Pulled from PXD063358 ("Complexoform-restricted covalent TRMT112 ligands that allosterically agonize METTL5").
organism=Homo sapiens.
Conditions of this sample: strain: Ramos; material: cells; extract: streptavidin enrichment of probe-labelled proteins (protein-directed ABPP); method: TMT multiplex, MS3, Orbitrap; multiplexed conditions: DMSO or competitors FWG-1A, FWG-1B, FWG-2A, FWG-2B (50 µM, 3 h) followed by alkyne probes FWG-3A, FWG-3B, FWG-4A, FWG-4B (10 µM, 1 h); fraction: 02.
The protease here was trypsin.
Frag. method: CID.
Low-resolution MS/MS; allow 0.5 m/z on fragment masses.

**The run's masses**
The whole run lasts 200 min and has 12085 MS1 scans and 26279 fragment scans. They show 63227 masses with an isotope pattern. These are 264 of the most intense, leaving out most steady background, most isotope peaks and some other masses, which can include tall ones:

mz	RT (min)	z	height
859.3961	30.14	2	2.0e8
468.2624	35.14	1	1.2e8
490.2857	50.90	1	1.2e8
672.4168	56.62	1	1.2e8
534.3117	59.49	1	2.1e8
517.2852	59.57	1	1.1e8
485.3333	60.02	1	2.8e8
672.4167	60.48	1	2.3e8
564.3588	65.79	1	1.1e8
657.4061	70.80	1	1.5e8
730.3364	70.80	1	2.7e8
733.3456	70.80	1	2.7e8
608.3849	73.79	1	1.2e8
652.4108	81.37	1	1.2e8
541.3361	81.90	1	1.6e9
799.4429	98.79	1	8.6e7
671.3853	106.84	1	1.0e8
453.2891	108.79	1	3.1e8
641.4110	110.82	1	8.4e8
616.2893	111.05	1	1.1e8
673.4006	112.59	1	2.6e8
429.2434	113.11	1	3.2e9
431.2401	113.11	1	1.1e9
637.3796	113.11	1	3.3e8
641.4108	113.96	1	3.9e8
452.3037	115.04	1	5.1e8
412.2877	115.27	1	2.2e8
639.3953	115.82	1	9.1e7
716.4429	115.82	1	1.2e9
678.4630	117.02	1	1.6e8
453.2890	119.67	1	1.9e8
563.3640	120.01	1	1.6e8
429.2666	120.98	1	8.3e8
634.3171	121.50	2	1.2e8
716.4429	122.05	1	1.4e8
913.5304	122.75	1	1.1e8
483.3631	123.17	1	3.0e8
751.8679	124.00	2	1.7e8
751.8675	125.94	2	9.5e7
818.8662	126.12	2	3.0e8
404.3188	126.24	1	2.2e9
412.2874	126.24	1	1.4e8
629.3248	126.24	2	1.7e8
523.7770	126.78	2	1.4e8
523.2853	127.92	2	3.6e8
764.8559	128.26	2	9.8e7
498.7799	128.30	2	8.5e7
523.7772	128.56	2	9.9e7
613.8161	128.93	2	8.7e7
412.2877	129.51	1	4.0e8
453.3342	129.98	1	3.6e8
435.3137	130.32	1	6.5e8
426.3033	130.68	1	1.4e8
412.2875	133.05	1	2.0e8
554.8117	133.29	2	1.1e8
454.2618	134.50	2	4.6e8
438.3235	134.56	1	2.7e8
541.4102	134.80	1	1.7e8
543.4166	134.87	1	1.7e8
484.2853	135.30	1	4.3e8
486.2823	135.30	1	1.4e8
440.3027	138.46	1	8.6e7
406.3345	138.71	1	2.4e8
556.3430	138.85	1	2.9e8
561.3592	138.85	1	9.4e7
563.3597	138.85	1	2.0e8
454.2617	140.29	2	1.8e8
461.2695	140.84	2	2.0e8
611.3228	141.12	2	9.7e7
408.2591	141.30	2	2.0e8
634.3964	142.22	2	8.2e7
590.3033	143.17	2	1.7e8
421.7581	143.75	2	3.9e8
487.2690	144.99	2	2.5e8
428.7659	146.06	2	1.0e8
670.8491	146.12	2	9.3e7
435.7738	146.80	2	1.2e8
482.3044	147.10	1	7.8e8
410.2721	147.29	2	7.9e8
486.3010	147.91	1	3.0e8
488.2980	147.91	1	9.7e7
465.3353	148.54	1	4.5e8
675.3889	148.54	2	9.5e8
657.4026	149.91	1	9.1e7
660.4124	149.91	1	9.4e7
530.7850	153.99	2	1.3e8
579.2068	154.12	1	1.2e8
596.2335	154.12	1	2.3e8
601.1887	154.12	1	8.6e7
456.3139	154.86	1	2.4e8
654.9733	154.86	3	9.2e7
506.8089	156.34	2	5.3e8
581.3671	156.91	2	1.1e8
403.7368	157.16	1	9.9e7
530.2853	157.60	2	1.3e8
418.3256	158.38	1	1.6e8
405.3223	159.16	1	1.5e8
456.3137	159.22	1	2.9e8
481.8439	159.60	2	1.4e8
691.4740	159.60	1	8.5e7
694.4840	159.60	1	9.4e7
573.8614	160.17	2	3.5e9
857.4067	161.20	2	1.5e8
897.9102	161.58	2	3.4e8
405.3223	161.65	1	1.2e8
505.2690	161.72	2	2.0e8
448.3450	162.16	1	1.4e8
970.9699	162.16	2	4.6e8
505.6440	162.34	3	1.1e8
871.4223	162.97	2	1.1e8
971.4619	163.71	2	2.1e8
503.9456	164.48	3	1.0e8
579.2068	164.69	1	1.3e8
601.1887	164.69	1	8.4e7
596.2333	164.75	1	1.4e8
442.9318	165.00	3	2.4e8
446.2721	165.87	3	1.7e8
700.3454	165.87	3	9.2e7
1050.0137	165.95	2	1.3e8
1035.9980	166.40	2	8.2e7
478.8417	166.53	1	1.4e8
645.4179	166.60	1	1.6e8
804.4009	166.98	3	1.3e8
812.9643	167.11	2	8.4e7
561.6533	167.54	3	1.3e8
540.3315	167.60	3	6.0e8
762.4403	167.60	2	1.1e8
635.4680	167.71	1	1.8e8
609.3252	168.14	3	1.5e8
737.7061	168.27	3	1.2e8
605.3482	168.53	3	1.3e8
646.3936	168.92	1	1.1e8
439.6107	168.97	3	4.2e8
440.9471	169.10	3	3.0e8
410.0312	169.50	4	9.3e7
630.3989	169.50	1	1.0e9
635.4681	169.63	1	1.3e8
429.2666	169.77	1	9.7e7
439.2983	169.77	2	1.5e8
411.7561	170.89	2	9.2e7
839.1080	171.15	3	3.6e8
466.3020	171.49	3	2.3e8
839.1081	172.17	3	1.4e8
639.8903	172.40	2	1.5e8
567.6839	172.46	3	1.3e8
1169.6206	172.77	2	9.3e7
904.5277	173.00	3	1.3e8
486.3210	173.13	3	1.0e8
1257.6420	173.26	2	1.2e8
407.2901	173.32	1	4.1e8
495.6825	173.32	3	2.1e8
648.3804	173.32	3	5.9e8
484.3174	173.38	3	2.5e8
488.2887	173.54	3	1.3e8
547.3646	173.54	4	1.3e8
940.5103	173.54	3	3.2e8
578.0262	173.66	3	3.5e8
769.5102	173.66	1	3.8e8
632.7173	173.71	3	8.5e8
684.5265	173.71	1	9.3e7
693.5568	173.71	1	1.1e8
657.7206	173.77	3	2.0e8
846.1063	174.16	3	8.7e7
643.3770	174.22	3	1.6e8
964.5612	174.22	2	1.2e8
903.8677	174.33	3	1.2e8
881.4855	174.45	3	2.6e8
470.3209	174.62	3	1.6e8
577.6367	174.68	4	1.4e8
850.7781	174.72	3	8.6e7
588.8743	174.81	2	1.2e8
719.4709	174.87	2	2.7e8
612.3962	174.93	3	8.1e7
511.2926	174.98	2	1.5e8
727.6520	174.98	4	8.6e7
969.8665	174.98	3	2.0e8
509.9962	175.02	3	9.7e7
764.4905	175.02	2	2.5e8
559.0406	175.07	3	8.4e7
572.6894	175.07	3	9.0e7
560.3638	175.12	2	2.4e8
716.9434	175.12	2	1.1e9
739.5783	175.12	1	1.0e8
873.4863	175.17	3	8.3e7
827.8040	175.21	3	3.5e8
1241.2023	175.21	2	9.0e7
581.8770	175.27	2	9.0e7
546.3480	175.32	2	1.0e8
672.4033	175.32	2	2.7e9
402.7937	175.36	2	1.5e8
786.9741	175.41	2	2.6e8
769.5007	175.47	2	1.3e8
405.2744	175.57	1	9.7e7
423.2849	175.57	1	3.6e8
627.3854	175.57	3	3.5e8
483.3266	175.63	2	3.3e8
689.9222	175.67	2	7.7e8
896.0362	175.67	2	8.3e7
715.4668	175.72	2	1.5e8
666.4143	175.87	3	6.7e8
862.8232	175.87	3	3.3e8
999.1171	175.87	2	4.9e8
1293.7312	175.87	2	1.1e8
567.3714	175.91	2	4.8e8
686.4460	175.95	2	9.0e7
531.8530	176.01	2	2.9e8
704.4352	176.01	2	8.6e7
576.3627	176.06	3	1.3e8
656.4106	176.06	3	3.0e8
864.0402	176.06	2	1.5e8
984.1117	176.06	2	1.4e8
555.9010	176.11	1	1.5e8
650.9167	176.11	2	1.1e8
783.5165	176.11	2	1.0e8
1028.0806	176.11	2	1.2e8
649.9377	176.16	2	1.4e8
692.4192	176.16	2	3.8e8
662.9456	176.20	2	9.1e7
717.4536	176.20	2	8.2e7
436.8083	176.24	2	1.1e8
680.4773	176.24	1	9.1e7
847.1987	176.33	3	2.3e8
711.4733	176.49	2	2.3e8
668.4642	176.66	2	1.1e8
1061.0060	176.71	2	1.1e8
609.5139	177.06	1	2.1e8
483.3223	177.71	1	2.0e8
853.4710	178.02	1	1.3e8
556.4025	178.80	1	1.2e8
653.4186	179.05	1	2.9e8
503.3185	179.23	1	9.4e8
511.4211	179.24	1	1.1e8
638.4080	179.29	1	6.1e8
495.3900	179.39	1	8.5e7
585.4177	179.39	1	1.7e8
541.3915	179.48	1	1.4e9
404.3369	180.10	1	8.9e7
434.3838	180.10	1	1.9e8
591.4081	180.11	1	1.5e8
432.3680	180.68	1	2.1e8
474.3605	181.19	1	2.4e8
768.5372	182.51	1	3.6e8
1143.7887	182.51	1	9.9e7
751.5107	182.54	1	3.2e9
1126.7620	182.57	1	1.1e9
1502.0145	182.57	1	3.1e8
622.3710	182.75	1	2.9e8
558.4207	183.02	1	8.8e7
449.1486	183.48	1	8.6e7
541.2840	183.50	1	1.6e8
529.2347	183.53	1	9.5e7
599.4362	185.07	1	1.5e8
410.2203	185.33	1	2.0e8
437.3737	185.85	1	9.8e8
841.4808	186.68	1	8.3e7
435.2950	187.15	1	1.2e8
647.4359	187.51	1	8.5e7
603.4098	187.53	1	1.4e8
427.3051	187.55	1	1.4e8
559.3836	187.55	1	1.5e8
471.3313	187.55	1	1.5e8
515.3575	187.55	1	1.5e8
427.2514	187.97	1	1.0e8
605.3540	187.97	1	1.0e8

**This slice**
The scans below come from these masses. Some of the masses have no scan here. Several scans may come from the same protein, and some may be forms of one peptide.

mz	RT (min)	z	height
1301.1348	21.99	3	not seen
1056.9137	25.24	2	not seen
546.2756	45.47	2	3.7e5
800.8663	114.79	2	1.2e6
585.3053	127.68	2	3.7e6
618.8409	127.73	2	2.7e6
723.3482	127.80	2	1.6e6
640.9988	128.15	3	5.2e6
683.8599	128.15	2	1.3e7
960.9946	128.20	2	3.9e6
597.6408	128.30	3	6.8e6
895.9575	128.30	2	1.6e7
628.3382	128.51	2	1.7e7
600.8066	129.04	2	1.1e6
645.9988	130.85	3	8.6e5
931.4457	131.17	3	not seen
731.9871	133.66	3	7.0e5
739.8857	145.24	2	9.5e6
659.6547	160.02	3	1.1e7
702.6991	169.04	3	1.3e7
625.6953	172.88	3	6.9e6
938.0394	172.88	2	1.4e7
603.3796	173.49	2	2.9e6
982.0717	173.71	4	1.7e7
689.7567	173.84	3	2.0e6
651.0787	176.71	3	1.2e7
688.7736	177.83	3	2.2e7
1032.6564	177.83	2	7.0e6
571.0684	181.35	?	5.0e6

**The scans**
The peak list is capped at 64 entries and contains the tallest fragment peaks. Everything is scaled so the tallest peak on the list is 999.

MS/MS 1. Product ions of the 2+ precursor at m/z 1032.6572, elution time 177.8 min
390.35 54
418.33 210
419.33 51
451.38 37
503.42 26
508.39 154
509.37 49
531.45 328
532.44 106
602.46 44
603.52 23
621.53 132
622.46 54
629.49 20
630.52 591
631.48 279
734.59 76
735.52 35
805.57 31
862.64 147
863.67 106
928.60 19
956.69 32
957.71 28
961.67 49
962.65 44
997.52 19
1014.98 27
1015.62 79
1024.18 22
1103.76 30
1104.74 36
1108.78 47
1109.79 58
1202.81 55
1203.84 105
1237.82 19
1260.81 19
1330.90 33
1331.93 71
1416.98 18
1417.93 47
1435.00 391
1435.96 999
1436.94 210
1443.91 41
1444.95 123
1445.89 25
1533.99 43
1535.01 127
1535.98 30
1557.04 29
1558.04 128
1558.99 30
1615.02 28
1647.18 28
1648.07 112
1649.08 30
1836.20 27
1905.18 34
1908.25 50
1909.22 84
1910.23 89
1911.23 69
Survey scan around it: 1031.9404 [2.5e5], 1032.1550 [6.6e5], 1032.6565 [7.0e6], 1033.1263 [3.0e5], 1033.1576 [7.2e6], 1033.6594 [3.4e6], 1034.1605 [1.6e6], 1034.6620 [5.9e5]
Proposed peptides: {"[TMTpro]-LLVPTQFVGAIIGK[TMTpro]": "85%", "[TMTpro]-ILVPTQFVGAIIGK[TMTpro]": "10%"}
Leucine and isoleucine cannot be told apart here.
Explained peaks (best match): a(1) at 390.35, b(1) at 418.33, b(1) isotope at 419.33, y(1) at 451.38, a(2) at 503.42, y(2) at 508.39, y(2) isotope at 509.37, b(2) at 531.45, b(2) isotope at 532.44, a(3) at 602.46, y(3) at 621.53, y(3) isotope at 622.46, b(3) at 630.52, b(3) isotope at 631.48, y(4) at 734.59, y(4) isotope at 735.52, y(5) at 805.57, y(6) at 862.64, a(6) at 928.60, b(6) at 956.69, y(7) at 961.67, b(7) at 1103.76, y(8) at 1108.78, b(8) at 1202.81, b(10) at 1330.90, y(11)-H2O at 1416.98, y(11)-NH3 at 1417.93, y(11) at 1435.00, b(11) at 1443.91, y(12) at 1533.99, b(12) at 1557.04, y(13) at 1647.18

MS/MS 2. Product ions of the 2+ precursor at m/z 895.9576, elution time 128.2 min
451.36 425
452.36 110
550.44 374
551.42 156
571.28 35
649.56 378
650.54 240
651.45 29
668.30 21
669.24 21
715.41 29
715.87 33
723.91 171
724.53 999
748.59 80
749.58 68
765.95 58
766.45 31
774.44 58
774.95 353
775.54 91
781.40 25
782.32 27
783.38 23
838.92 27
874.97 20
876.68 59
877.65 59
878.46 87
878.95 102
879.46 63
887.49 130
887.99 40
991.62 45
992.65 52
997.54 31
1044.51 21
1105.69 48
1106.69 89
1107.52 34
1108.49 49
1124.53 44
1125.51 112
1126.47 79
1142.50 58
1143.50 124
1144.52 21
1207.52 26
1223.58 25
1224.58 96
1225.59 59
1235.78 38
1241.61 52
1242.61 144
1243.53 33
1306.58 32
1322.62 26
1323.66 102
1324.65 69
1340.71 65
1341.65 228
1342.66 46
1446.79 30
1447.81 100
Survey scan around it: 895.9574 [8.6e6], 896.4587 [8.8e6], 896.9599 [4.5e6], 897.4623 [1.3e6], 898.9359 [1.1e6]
Proposed peptides: {"DQTPDENDQVVVK[TMTpro]": "99%"}
Explained peaks: y(1) at 451.36, y(1) isotope at 452.36, y(2) at 550.44, y(2) isotope at 551.42, y(3) at 649.56, b(6)-H2O at 668.30, y(10)++ at 723.91, y(4) at 748.59, y(11)++ at 774.44, b(7)-H2O at 782.32, y(5) at 876.68, y(6) at 991.62, y(7) at 1105.69, b(10)-H2O at 1124.53, b(10)-NH3 at 1125.51, b(10)-NH3 isotope at 1126.47, b(10) at 1142.50, b(11)-H2O at 1223.58, b(11)-NH3 at 1224.58, b(11)-NH3 isotope at 1225.59, b(11) at 1241.61, b(12)-H2O at 1322.62, b(12)-NH3 at 1323.66, b(12)-NH3 isotope at 1324.65, b(12) at 1340.71, y(10) at 1446.79

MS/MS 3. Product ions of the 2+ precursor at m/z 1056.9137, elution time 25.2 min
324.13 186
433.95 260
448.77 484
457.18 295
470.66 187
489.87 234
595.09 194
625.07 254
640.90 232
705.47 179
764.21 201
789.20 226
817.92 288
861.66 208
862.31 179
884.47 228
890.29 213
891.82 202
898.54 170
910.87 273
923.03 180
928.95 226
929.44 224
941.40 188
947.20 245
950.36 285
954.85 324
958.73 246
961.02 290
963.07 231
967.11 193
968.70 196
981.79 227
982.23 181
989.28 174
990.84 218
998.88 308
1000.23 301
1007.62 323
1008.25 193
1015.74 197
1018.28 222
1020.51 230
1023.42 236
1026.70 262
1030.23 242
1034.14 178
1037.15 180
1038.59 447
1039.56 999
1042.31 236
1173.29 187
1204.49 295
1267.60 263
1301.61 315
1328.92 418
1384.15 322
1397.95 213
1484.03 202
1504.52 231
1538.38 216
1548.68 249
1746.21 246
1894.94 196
Proposed peptides: unknown

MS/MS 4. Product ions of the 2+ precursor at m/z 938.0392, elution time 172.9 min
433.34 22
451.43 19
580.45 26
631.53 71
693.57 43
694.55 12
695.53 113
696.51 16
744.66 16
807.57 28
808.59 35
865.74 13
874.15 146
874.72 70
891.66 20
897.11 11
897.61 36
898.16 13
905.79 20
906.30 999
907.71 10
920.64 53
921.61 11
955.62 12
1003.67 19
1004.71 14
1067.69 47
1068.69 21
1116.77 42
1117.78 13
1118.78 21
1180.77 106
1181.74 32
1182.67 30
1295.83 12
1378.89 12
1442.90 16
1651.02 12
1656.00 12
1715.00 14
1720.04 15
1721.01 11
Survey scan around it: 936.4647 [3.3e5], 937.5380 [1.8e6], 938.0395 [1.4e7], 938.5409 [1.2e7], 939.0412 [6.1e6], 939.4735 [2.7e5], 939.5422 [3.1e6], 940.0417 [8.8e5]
Proposed peptides: {"[TMTpro]-QFINLM[Oxidation]LPM[Oxidation]K[TMTpro]": "99%"}
Explained peaks: b(1) at 433.34, y(1) at 451.43, b(3) at 693.57, b(3) isotope at 694.55, y(3) at 695.53, y(3) isotope at 696.51, b(4) at 807.57, y(4) at 808.59, b(5) at 920.64, b(5) isotope at 921.61, b(6) at 1067.69, b(7) at 1180.77, b(7) isotope at 1181.74

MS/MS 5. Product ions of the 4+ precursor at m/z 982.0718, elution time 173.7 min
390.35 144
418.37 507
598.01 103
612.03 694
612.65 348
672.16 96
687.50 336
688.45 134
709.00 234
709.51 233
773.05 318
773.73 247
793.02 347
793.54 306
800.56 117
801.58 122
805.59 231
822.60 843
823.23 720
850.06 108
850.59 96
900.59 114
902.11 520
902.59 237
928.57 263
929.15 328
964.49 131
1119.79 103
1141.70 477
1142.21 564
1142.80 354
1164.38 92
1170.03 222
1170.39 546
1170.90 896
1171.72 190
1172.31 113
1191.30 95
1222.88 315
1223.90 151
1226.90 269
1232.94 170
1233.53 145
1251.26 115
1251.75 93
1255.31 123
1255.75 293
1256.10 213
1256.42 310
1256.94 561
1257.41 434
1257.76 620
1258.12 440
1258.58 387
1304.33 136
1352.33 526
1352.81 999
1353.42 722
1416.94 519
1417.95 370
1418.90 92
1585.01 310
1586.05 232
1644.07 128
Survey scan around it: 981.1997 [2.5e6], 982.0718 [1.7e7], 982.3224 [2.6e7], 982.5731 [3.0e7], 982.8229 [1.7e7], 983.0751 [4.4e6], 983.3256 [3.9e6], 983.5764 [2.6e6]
Proposed peptides: {"[TMTpro]-LPTSSK[TMTpro]PPGAVPSNALTNPAPSK[TMTpro]LPINSTR": "90%"}
Explained peaks: a(1) at 390.35, b(1) at 418.37, b(6)++ at 612.03, y(6) at 687.50, y(6) isotope at 688.45, b(8)++ or y(10)++ at 709.00, b(10)++ at 773.05, y(12)++ at 793.02, y(7) at 800.56, b(11)++ at 822.60, y(13)++ at 850.06, y(14)++ at 900.59, y(24)+++ at 902.11, y(19)++ at 1141.70, y(29)+++ at 1170.39, y(20)++ at 1191.30, b(6) at 1222.88, b(6) isotope at 1223.90, y(21)++ at 1226.90, y(8) at 1232.94, b(29)+++ at 1251.26, y(22)++ or b(20)++ at 1255.31, y(24)++ at 1352.33, y(10) or b(8) at 1416.94, y(12) at 1585.01, y(12) isotope at 1586.05, b(11) at 1644.07

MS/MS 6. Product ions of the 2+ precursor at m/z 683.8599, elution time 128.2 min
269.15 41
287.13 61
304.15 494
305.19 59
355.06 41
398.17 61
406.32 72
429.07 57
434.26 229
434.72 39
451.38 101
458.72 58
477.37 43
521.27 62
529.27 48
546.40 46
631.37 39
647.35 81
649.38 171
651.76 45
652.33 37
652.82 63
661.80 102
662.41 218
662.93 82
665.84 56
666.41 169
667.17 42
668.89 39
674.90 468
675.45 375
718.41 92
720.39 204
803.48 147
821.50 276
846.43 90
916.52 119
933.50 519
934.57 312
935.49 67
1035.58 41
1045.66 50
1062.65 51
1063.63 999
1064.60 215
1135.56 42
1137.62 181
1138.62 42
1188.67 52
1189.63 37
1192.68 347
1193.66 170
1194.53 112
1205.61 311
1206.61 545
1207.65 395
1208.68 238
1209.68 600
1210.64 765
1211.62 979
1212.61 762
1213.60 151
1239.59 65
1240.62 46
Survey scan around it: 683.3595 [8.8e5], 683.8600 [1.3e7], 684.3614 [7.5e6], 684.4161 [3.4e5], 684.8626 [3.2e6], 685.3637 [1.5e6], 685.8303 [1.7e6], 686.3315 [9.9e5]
Proposed peptides: {"[TMTpro]-ESQATLEER": "99%"}
Explained peaks: y(2)-NH3 at 287.13, y(2) at 304.15, a(1) at 406.32, b(1) at 434.26, b(2) at 521.27, y(4)-NH3 at 529.27, y(4) at 546.40, b(3)-H2O at 631.37, y(5) at 647.35, b(3) at 649.38, parent-H2O++ at 674.90, y(6) at 718.41, b(4) at 720.39, b(5)-H2O at 803.48, b(5) at 821.50, y(7) at 846.43, b(6)-H2O or y(8)-NH3 at 916.52, y(8) at 933.50, a(7) at 1035.58, b(7)-H2O at 1045.66, b(7) at 1063.63, b(7) isotope at 1064.60, b(8) at 1192.68, b(8) isotope at 1193.66

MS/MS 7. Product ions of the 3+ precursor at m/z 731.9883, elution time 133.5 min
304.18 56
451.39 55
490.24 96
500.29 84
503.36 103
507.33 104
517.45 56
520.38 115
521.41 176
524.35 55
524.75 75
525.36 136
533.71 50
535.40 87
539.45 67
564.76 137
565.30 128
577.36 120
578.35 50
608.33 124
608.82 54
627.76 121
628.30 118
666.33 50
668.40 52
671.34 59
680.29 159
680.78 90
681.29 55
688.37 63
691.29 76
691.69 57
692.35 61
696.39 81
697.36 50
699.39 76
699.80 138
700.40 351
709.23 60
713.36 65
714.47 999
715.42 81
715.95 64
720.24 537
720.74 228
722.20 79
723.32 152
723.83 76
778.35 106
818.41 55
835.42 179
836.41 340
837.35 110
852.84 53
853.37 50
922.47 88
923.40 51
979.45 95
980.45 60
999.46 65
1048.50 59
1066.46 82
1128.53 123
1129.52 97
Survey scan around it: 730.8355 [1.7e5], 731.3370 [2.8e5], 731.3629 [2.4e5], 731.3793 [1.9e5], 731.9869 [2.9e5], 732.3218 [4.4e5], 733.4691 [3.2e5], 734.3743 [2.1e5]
Proposed peptides: {"[TMTpro]-ESGEEYESGSGSNSWER": "99%"}
Explained peaks: y(2) at 304.18, y(3) at 490.24, b(6)++ at 500.29, b(2)-H2O at 503.36, b(2) at 521.41, y(10)++ at 533.71, b(7)++ at 564.76, y(4) at 577.36, b(8)++ at 608.33, b(9)-H2O++ at 627.76, b(10)++ at 680.78, y(5) at 691.29, b(11)-H2O++ at 699.80, y(6) at 778.35, y(7) at 835.42, b(5) at 836.41, b(14)++ at 852.84, y(8) at 922.47, y(8) isotope at 923.40, y(9) at 979.45, y(9) isotope at 980.45, b(6) at 999.46, y(10)-H2O at 1048.50, y(10) at 1066.46, b(7) at 1128.53, b(7) isotope at 1129.52

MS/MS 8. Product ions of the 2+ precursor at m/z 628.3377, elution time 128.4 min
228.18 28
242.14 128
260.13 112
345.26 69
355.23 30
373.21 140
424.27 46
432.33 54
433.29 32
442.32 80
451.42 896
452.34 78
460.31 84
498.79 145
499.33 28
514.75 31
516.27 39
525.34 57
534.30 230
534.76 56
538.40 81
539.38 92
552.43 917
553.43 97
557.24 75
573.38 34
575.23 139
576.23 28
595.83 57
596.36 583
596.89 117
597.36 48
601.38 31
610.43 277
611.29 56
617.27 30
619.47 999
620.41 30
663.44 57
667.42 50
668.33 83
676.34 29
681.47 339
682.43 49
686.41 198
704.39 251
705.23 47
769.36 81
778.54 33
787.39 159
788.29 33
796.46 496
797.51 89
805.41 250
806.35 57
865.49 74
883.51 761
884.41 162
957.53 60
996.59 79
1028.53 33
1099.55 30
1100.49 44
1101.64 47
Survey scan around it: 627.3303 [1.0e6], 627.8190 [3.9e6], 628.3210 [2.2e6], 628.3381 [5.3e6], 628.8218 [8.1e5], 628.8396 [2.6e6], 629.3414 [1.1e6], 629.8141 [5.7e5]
Proposed peptides: {"TSALSDETK[TMTpro]": "99%"}
Explained peaks: b(3)-H2O at 242.14, b(3) at 260.13, a(4) at 345.26, b(4)-H2O at 355.23, b(4) at 373.21, a(5) at 432.33, b(5)-H2O or y(5)++ at 442.32, y(1) at 451.42, y(1) isotope at 452.34, b(5) at 460.31, y(6)++ at 498.79, y(7)++ or y(2)-H2O at 534.30, y(2) at 552.43, y(2) isotope at 553.43, b(6)-H2O at 557.24, b(6) at 575.23, b(6) isotope at 576.23, parent-H2O++ at 619.47, y(3)-H2O at 663.44, a(7) at 676.34, y(3) at 681.47, y(3) isotope at 682.43, b(7)-H2O at 686.41, b(7) at 704.39, b(7) isotope at 705.23, y(4)-H2O at 778.54, b(8)-H2O at 787.39, b(8)-H2O isotope at 788.29, y(4) at 796.46, y(4) isotope at 797.51, b(8) at 805.41, b(8) isotope at 806.35, y(5)-H2O at 865.49, y(5) at 883.51, y(5) isotope at 884.41, y(6) at 996.59

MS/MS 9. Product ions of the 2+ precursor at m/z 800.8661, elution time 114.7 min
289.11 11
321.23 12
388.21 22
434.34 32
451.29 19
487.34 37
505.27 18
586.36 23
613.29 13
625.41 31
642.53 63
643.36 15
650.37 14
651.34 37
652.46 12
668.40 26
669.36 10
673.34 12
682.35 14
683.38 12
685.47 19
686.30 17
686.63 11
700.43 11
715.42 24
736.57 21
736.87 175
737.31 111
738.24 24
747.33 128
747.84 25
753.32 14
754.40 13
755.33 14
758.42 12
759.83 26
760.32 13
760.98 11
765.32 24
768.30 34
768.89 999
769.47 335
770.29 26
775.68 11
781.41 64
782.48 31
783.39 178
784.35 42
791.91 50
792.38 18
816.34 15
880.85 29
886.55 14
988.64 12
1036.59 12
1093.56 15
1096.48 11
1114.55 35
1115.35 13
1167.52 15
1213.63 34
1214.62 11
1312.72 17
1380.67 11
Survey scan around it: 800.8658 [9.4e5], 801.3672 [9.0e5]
Proposed peptides: {"[TMTpro]-EAPAM[Oxidation]GSEEGM[Oxidation]R": "90%"}
Explained peaks: b(1) at 434.34, b(2)-H2O at 487.34, y(7) at 781.41, y(7) isotope at 782.48, parent-H2O++ at 791.91

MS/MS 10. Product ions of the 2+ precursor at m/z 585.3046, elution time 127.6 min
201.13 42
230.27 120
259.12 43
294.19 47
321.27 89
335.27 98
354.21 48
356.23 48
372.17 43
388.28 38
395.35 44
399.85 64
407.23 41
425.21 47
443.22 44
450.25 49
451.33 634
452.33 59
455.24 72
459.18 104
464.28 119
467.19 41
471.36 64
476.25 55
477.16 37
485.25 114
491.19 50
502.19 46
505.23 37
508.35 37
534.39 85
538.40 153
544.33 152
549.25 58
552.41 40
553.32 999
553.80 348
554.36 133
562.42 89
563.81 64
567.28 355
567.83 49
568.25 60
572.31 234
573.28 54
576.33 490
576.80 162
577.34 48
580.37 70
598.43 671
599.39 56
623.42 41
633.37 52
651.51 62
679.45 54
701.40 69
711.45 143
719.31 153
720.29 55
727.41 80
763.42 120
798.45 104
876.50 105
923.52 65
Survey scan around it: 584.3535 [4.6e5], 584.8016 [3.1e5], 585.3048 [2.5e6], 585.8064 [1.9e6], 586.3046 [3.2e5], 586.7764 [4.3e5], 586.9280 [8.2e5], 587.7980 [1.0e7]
Proposed peptides: {"AEEEIM[Oxidation]K[TMTpro]": "95%"}
Explained peaks: b(2) at 201.13, y(1) at 451.33, y(1) isotope at 452.33, b(4) at 459.18, y(5)++ at 485.25, b(5) at 572.31, b(5) isotope at 573.28, parent-H2O++ at 576.33, y(2)-H2O at 580.37, y(2) at 598.43, y(2) isotope at 599.39, y(3) at 711.45, b(6) at 719.31, b(6) isotope at 720.29

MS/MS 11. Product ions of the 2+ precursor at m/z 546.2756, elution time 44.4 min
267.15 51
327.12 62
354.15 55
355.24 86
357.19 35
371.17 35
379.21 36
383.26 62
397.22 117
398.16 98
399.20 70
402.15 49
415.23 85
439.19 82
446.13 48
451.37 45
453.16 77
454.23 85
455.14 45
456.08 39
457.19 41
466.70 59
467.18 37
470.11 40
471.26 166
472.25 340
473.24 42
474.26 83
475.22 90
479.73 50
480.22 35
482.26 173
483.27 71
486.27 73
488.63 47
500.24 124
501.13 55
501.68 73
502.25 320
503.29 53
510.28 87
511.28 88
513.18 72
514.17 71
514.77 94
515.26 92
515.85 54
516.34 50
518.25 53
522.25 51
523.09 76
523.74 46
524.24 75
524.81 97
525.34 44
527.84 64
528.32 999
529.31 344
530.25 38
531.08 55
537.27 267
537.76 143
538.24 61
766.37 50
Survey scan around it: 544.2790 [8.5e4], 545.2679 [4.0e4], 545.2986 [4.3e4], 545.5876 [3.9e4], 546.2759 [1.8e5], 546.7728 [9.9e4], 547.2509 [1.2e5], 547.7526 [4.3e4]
Proposed peptides: unknown

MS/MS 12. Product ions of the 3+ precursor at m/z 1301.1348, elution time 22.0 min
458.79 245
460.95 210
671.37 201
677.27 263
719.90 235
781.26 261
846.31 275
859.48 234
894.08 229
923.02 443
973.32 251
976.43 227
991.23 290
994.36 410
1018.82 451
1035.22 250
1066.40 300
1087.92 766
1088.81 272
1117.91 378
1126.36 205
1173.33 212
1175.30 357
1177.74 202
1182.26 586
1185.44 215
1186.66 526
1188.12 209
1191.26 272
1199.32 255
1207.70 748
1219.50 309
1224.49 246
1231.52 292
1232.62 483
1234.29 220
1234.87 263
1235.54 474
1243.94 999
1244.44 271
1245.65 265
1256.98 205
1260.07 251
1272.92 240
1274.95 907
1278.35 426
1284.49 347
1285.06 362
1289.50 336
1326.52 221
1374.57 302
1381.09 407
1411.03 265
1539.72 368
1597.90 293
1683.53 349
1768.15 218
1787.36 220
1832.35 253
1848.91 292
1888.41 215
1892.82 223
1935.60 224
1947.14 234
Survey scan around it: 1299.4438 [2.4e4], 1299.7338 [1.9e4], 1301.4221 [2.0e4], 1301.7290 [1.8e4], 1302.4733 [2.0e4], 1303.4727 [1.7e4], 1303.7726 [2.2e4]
Proposed peptides: no reliable match

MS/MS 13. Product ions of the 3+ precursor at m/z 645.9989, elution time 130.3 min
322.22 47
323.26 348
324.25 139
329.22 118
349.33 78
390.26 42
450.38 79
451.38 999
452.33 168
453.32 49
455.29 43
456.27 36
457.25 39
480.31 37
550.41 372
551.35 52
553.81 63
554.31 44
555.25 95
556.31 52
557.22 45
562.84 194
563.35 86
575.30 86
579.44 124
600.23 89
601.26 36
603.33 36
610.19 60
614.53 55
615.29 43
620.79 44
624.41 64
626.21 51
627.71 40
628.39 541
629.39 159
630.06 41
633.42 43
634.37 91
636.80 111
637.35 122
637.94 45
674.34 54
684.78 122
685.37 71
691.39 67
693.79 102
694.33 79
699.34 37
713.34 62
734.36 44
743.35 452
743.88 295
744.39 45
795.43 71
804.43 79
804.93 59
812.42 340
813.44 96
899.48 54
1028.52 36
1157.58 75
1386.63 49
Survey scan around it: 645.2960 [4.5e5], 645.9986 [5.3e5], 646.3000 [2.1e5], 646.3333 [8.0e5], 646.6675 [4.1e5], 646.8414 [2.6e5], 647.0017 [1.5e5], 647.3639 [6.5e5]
Proposed peptides: {"AQEPESGLSEETQVK[TMTpro]": "99%"}
Explained peaks: b(3) at 329.22, y(4)++ at 390.26, b(9)++ at 450.38, y(1) at 451.38, y(1) isotope at 452.33, y(2) at 550.41, y(2) isotope at 551.35, b(5) at 555.25, y(7)++ at 562.84, b(11)++ at 579.44, b(12)-H2O++ at 620.79, b(13)-H2O++ at 684.78, y(10)++ at 691.39, b(13)++ at 693.79, b(7) at 699.34, b(14)-H2O++ at 734.36, b(14)++ at 743.35, y(12)++ at 804.43, b(8) at 812.42, b(8) isotope at 813.44, b(9) at 899.48, b(10) at 1028.52, b(11) at 1157.58, b(13) at 1386.63

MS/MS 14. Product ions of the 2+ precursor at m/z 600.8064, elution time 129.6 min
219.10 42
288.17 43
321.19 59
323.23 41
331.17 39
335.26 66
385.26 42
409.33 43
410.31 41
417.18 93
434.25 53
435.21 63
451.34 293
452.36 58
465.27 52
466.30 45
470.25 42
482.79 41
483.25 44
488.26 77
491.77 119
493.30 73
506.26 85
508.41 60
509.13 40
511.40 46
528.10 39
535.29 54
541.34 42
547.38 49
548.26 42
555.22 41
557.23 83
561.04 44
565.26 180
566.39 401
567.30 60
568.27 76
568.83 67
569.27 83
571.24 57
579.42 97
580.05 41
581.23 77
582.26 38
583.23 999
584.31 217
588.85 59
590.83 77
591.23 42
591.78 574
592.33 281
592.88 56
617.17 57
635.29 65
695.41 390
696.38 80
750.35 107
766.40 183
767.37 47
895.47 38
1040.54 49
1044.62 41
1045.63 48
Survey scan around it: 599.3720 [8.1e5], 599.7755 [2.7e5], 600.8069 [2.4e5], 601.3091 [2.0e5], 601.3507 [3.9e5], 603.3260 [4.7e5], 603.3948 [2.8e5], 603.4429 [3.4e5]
Proposed peptides: {"FASEAEDK[TMTpro]": "99%"}
Explained peaks: b(2) at 219.10, b(3)-H2O at 288.17, b(4)-H2O at 417.18, b(4) at 435.21, y(1) at 451.34, y(1) isotope at 452.36, b(5)-H2O at 488.26, y(6)++ at 491.77, b(5) at 506.26, y(2) at 566.39, y(2) isotope at 567.30, parent-H2O++ at 591.78, b(6) at 635.29, y(3) at 695.41, y(3) isotope at 696.38, b(7) at 750.35, y(4) at 766.40, y(4) isotope at 767.37, y(5) at 895.47

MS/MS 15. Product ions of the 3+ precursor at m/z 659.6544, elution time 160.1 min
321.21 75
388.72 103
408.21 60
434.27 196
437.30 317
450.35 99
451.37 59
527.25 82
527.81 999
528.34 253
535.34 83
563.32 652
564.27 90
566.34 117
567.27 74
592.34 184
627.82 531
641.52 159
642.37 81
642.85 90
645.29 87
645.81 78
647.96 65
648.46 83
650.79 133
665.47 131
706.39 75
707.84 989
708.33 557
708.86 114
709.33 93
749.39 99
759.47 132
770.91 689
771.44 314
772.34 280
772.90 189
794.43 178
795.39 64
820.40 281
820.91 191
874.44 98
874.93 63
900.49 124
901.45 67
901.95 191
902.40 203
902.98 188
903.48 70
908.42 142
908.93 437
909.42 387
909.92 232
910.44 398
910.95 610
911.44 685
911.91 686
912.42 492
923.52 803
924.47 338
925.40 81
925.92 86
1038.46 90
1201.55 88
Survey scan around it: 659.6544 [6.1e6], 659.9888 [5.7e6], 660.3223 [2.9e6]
Proposed peptides: {"[TMTpro]-EEGRYDEEVEVYR": "99%"}
Explained peaks: y(2)-NH3 at 321.21, b(4)++ or y(6)-H2O++ at 388.72, b(1) at 434.27, y(3) at 437.30, b(6)++ at 527.81, a(2) at 535.34, b(2) at 563.32, b(2) isotope at 564.27, y(4) at 566.34, b(8)-H2O++ at 647.96, y(5) at 665.47, b(9)++ at 706.39, y(11)++ at 707.84, b(4)-NH3 at 759.47, b(10)++ at 770.91, y(6) at 794.43, y(6) isotope at 795.39, b(11)++ at 820.40, b(12)++ at 902.40, y(7) at 923.52, y(7) isotope at 924.47, y(8) at 1038.46, y(9) at 1201.55

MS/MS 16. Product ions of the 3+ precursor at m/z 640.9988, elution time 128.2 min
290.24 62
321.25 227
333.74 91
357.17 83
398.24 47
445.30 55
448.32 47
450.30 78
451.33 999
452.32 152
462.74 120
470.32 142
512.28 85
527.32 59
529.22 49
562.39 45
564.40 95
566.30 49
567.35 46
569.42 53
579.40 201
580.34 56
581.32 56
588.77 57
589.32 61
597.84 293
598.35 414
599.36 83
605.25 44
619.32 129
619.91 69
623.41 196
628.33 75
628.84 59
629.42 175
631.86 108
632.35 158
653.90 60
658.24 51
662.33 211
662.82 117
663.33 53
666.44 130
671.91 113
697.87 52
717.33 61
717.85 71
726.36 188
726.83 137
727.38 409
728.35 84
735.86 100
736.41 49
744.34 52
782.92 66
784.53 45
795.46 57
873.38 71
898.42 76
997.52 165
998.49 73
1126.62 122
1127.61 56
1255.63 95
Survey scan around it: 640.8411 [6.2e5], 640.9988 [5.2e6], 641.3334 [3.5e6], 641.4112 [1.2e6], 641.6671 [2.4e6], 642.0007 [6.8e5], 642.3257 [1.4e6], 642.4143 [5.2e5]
Proposed peptides: {"VEQLGAEGNVEESQK[TMTpro]": "99%"}
Explained peaks: y(2)++ at 290.24, y(3)++ at 333.74, b(3) at 357.17, y(4)++ at 398.24, y(1) at 451.33, y(5)++ at 462.74, b(4) at 470.32, y(6)++ at 512.28, b(5) at 527.32, y(2)-NH3 at 562.39, y(7)++ at 569.42, y(2) at 579.40, y(8)++ at 597.84, b(6) at 598.35, b(6) isotope at 599.36, b(12)-H2O++ at 619.32, b(12)++ at 628.33, y(9)++ at 662.33, y(3) at 666.44, b(13)++ at 671.91, y(10)++ at 697.87, y(11)++ at 726.36, b(7) at 727.38, b(7) isotope at 728.35, b(14)++ at 735.86, y(12)++ at 782.92, b(8) at 784.53, y(4) at 795.46, b(9) at 898.42, b(10) at 997.52, b(10) isotope at 998.49, b(11) at 1126.62, b(11) isotope at 1127.61, b(12) at 1255.63

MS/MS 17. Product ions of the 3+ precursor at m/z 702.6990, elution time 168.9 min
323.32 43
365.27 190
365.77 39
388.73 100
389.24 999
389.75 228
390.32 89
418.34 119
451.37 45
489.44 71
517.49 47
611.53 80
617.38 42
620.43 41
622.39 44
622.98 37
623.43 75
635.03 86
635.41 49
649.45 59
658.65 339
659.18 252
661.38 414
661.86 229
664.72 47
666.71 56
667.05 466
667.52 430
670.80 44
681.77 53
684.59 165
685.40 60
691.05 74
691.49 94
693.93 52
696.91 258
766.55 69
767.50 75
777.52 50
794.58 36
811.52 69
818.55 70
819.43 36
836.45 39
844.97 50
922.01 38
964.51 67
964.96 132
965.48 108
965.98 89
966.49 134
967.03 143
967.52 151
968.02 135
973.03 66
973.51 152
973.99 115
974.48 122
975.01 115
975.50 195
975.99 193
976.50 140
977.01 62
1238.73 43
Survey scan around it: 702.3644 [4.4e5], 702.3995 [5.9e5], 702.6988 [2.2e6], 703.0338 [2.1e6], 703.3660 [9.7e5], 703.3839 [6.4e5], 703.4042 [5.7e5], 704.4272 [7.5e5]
Proposed peptides: no confident match

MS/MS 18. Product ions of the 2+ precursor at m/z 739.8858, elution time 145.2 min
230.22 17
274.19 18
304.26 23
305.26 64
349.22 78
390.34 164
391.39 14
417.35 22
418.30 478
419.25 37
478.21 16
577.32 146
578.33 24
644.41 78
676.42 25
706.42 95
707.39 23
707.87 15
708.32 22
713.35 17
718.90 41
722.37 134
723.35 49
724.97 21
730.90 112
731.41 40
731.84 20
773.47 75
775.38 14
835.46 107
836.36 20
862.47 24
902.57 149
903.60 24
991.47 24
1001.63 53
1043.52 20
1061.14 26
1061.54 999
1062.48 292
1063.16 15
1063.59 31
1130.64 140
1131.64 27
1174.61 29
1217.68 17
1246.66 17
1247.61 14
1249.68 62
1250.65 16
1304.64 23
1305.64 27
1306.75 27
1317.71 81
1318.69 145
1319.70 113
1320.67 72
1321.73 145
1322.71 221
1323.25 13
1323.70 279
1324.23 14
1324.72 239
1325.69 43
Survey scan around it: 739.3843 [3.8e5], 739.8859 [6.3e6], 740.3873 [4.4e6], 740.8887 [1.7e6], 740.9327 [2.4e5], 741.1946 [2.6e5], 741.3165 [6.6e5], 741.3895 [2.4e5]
Proposed peptides: {"[TMTpro]-LPEEEVESSR": "99%"}
Explained peaks: y(3) at 349.22, a(1) at 390.34, b(1) at 418.30, b(1) isotope at 419.25, y(5) at 577.32, y(5) isotope at 578.33, b(3) at 644.41, y(6) at 706.42, y(6) isotope at 707.39, parent-H2O++ at 730.90, b(4) at 773.47, y(7) at 835.46, y(7) isotope at 836.36, b(5) at 902.57, b(5) isotope at 903.60, b(6) at 1001.63, y(9)-H2O at 1043.52, y(9) at 1061.54, y(9) isotope at 1062.48, b(7) at 1130.64, b(7) isotope at 1131.64, b(8) at 1217.68, b(9) at 1304.64

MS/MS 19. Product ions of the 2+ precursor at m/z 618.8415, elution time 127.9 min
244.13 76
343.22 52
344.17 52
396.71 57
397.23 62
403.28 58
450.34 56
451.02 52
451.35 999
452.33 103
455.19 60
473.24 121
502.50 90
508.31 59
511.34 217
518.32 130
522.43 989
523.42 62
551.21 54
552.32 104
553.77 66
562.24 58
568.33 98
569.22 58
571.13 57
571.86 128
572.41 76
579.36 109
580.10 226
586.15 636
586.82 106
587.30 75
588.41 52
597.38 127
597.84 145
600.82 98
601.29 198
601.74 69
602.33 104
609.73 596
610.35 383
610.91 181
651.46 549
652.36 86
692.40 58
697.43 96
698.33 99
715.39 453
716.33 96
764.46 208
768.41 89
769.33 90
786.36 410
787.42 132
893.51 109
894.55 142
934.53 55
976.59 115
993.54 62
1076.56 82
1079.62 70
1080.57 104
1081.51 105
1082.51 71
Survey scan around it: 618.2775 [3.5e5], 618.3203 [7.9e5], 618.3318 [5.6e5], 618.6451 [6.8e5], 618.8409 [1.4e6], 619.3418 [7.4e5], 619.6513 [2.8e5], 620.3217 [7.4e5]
Proposed peptides: {"SQQELEAK[TMTpro]": "99%"}
Explained peaks: b(3) at 344.17, y(1) at 451.35, y(1) isotope at 452.33, b(4)-H2O at 455.19, b(4) at 473.24, y(6)-H2O++ at 502.50, y(6)++ at 511.34, y(2) at 522.43, y(2) isotope at 523.42, b(5)-H2O at 568.33, parent-H2O++ at 609.73, y(3) at 651.46, y(3) isotope at 652.36, b(6)-H2O at 697.43, b(6)-NH3 at 698.33, b(6) at 715.39, b(6) isotope at 716.33, y(4) at 764.46, b(7)-H2O at 768.41, b(7)-NH3 at 769.33, b(7) at 786.36, b(7) isotope at 787.42, y(5) at 893.51

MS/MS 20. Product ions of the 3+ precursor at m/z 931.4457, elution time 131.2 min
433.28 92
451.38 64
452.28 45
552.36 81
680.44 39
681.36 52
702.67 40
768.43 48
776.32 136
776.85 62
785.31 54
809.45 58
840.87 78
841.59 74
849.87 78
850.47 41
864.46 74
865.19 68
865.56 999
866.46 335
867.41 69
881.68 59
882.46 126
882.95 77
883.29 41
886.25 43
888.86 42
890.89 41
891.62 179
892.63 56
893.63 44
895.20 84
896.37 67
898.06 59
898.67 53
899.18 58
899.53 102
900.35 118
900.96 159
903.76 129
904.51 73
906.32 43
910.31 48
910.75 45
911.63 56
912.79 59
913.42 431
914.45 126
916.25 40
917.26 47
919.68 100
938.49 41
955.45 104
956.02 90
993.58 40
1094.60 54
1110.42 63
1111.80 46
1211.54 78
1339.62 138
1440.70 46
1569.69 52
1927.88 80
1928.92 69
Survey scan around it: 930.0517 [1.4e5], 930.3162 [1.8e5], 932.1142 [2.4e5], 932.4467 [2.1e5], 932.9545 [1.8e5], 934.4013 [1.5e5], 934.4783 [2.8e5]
Proposed peptides: {"[TMTpro]-M[Oxidation]LDEEGDTQTEETQPSETK[TMTpro]": "99%"}
Explained peaks: y(1)-H2O or y(5)++ at 433.28, y(1) at 451.38, b(1) at 452.28, y(2) at 552.36, b(3) at 680.44, y(3) at 681.36, y(4) at 768.43, b(11)-H2O++ at 776.32, b(11)++ at 785.31, b(4) at 809.45, b(12)-H2O++ at 840.87, b(12)++ at 849.87, y(5) at 865.56, y(5) isotope at 866.46, b(13)-H2O++ at 891.62, y(13)++ at 899.53, b(13)++ at 900.35, y(14)-NH3++ at 919.68, b(5) at 938.49, b(14)-H2O++ at 955.45, y(6) at 993.58, y(7) at 1094.60, b(7) at 1110.42, b(8) at 1211.54, b(9) at 1339.62, b(10) at 1440.70, b(11) at 1569.69, b(14) at 1927.88, b(14) isotope at 1928.92

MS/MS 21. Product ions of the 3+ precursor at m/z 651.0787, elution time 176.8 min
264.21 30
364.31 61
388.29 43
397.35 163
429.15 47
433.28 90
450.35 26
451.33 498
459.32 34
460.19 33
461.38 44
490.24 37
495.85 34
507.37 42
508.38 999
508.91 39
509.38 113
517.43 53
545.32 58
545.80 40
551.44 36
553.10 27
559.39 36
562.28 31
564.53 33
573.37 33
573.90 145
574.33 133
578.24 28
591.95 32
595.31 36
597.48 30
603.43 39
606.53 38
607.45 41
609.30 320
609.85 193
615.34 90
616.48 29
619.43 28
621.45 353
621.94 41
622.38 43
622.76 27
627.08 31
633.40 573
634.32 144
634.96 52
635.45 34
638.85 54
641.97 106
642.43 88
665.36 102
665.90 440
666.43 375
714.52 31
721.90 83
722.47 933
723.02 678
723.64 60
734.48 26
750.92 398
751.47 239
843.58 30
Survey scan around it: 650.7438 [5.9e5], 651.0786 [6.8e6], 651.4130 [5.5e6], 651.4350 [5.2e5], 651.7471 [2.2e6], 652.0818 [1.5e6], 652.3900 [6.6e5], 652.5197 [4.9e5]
Against scan 1, the neutral mass is about 113.09 Da lighter. The peaks in common include that scan's y(1), y(2), y(3) and y(4). Moved by the same mass: scan 1's b(3) to 517.43 (b(2) here), b(6) to 843.58 (b(5) here).
Proposed peptides: {"[TMTpro]-LVPTQFVGAIIGK[TMTpro]": "99%"}
Explained peaks: y(1)-H2O at 433.28, y(1) at 451.33, y(2) at 508.38, b(2) at 517.43, b(8)++ at 573.90, b(9)++ at 609.30, y(3) at 621.45, b(10)++ at 665.90, b(11)++ at 722.47, y(4) at 734.48, b(12)++ at 750.92, b(5) at 843.58

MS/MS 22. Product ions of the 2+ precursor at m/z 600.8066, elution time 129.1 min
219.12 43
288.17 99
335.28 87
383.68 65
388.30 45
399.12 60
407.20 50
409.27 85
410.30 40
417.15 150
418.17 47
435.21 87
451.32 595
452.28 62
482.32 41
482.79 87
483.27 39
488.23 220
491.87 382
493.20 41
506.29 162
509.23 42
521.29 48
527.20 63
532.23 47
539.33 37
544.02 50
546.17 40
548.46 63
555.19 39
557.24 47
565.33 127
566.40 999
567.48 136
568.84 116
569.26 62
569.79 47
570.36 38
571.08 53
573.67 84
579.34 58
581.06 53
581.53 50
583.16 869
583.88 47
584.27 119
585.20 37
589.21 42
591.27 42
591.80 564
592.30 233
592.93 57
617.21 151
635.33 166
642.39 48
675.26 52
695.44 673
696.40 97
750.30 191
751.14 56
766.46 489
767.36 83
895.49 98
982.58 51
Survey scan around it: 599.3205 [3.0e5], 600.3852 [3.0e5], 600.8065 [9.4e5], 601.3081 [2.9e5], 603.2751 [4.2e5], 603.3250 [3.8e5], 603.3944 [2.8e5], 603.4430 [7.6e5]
Same precursor as scan 14. The peaks in common include scan 14's b(6), b(7), y(1), y(2), y(3), y(4), y(5) and y(6)++.
Proposed peptides: {"FASEAEDK[TMTpro]": "99%"}
Explained peaks: b(2) at 219.12, b(3)-H2O at 288.17, a(4) at 407.20, b(4)-H2O at 417.15, b(4)-H2O isotope at 418.17, b(4) at 435.21, y(1) at 451.32, y(1) isotope at 452.28, y(6)-H2O++ at 482.79, b(5)-H2O at 488.23, y(6)++ at 491.87, b(5) at 506.29, y(2)-H2O at 548.46, y(2) at 566.40, y(2) isotope at 567.48, parent-H2O++ at 591.80, b(6)-H2O at 617.21, b(6) at 635.33, y(3) at 695.44, y(3) isotope at 696.40, b(7) at 750.30, b(7) isotope at 751.14, y(4) at 766.46, y(4) isotope at 767.36, y(5) at 895.49, y(6) at 982.58

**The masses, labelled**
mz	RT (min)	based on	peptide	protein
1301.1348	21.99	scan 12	unknown	-
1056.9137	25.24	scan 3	unknown	-
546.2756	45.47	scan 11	unknown	-
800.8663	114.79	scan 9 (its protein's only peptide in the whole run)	[TMTpro]-EAPAM[Oxidation]GSEEGM[Oxidation]R	MIDEAS (rests on one peptide)
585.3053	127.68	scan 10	AEEEIM[Oxidation]K[TMTpro]	IGF2BP3
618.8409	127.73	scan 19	SQQELEAK[TMTpro]	CKAP5
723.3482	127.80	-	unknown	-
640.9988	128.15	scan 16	VEQLGAEGNVEESQK[TMTpro]	LUC7L2
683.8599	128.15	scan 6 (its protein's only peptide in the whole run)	[TMTpro]-ESQATLEER	OGA (rests on one peptide)
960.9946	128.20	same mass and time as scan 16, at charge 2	VEQLGAEGNVEESQK[TMTpro]	LUC7L2
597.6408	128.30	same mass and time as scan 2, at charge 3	DQTPDENDQVVVK[TMTpro]	IGF2BP3
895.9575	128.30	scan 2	DQTPDENDQVVVK[TMTpro]	IGF2BP3
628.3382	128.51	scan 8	TSALSDETK[TMTpro]	PRKDC
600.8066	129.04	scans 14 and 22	FASEAEDK[TMTpro]	LARS1
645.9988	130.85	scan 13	AQEPESGLSEETQVK[TMTpro]	PRKDC
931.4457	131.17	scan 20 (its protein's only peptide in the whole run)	[TMTpro]-M[Oxidation]LDEEGDTQTEETQPSETK[TMTpro]	EIF2S2 (rests on one peptide)
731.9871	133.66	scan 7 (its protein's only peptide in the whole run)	[TMTpro]-ESGEEYESGSGSNSWER	FLG2, a contaminant (rests on one peptide)
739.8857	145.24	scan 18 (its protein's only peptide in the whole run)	[TMTpro]-LPEEEVESSR	PCM1 (rests on one peptide)
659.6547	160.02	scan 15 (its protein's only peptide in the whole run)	[TMTpro]-EEGRYDEEVEVYR	TMEM201 (rests on one peptide)
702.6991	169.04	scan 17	unknown	-
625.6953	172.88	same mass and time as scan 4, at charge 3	[TMTpro]-QFINLM[Oxidation]LPM[Oxidation]K[TMTpro]	PRKDC
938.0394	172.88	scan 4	[TMTpro]-QFINLM[Oxidation]LPM[Oxidation]K[TMTpro]	PRKDC
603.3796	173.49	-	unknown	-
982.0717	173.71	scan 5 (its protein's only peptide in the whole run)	[TMTpro]-LPTSSK[TMTpro]PPGAVPSNALTNPAPSK[TMTpro]LPINSTR	MAVS (rests on one peptide)
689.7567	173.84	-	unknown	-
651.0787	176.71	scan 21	[TMTpro]-LVPTQFVGAIIGK[TMTpro]	IGF2BP3 (or a close relative)
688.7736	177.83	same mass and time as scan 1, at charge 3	[TMTpro]-LLVPTQFVGAIIGK[TMTpro]	IGF2BP3 (or a close relative)
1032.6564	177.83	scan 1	[TMTpro]-LLVPTQFVGAIIGK[TMTpro]	IGF2BP3 (or a close relative)
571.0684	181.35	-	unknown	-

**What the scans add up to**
- Scans 1, 2, 10 and 21: 4 peptides of Insulin-like growth factor 2 mRNA-binding protein 3 (IGF2BP3, O00425). These scans cover residues 200-213, 339-345 and 526-538 of its 579 residues. 2 of the peptides could also come from a close relative.
- Scans 4, 8 and 13: 3 peptides of DNA-dependent protein kinase catalytic subunit (PRKDC, P78527). These scans cover residues 802-810, 3966-3975 and 4091-4105 of its 4128 residues.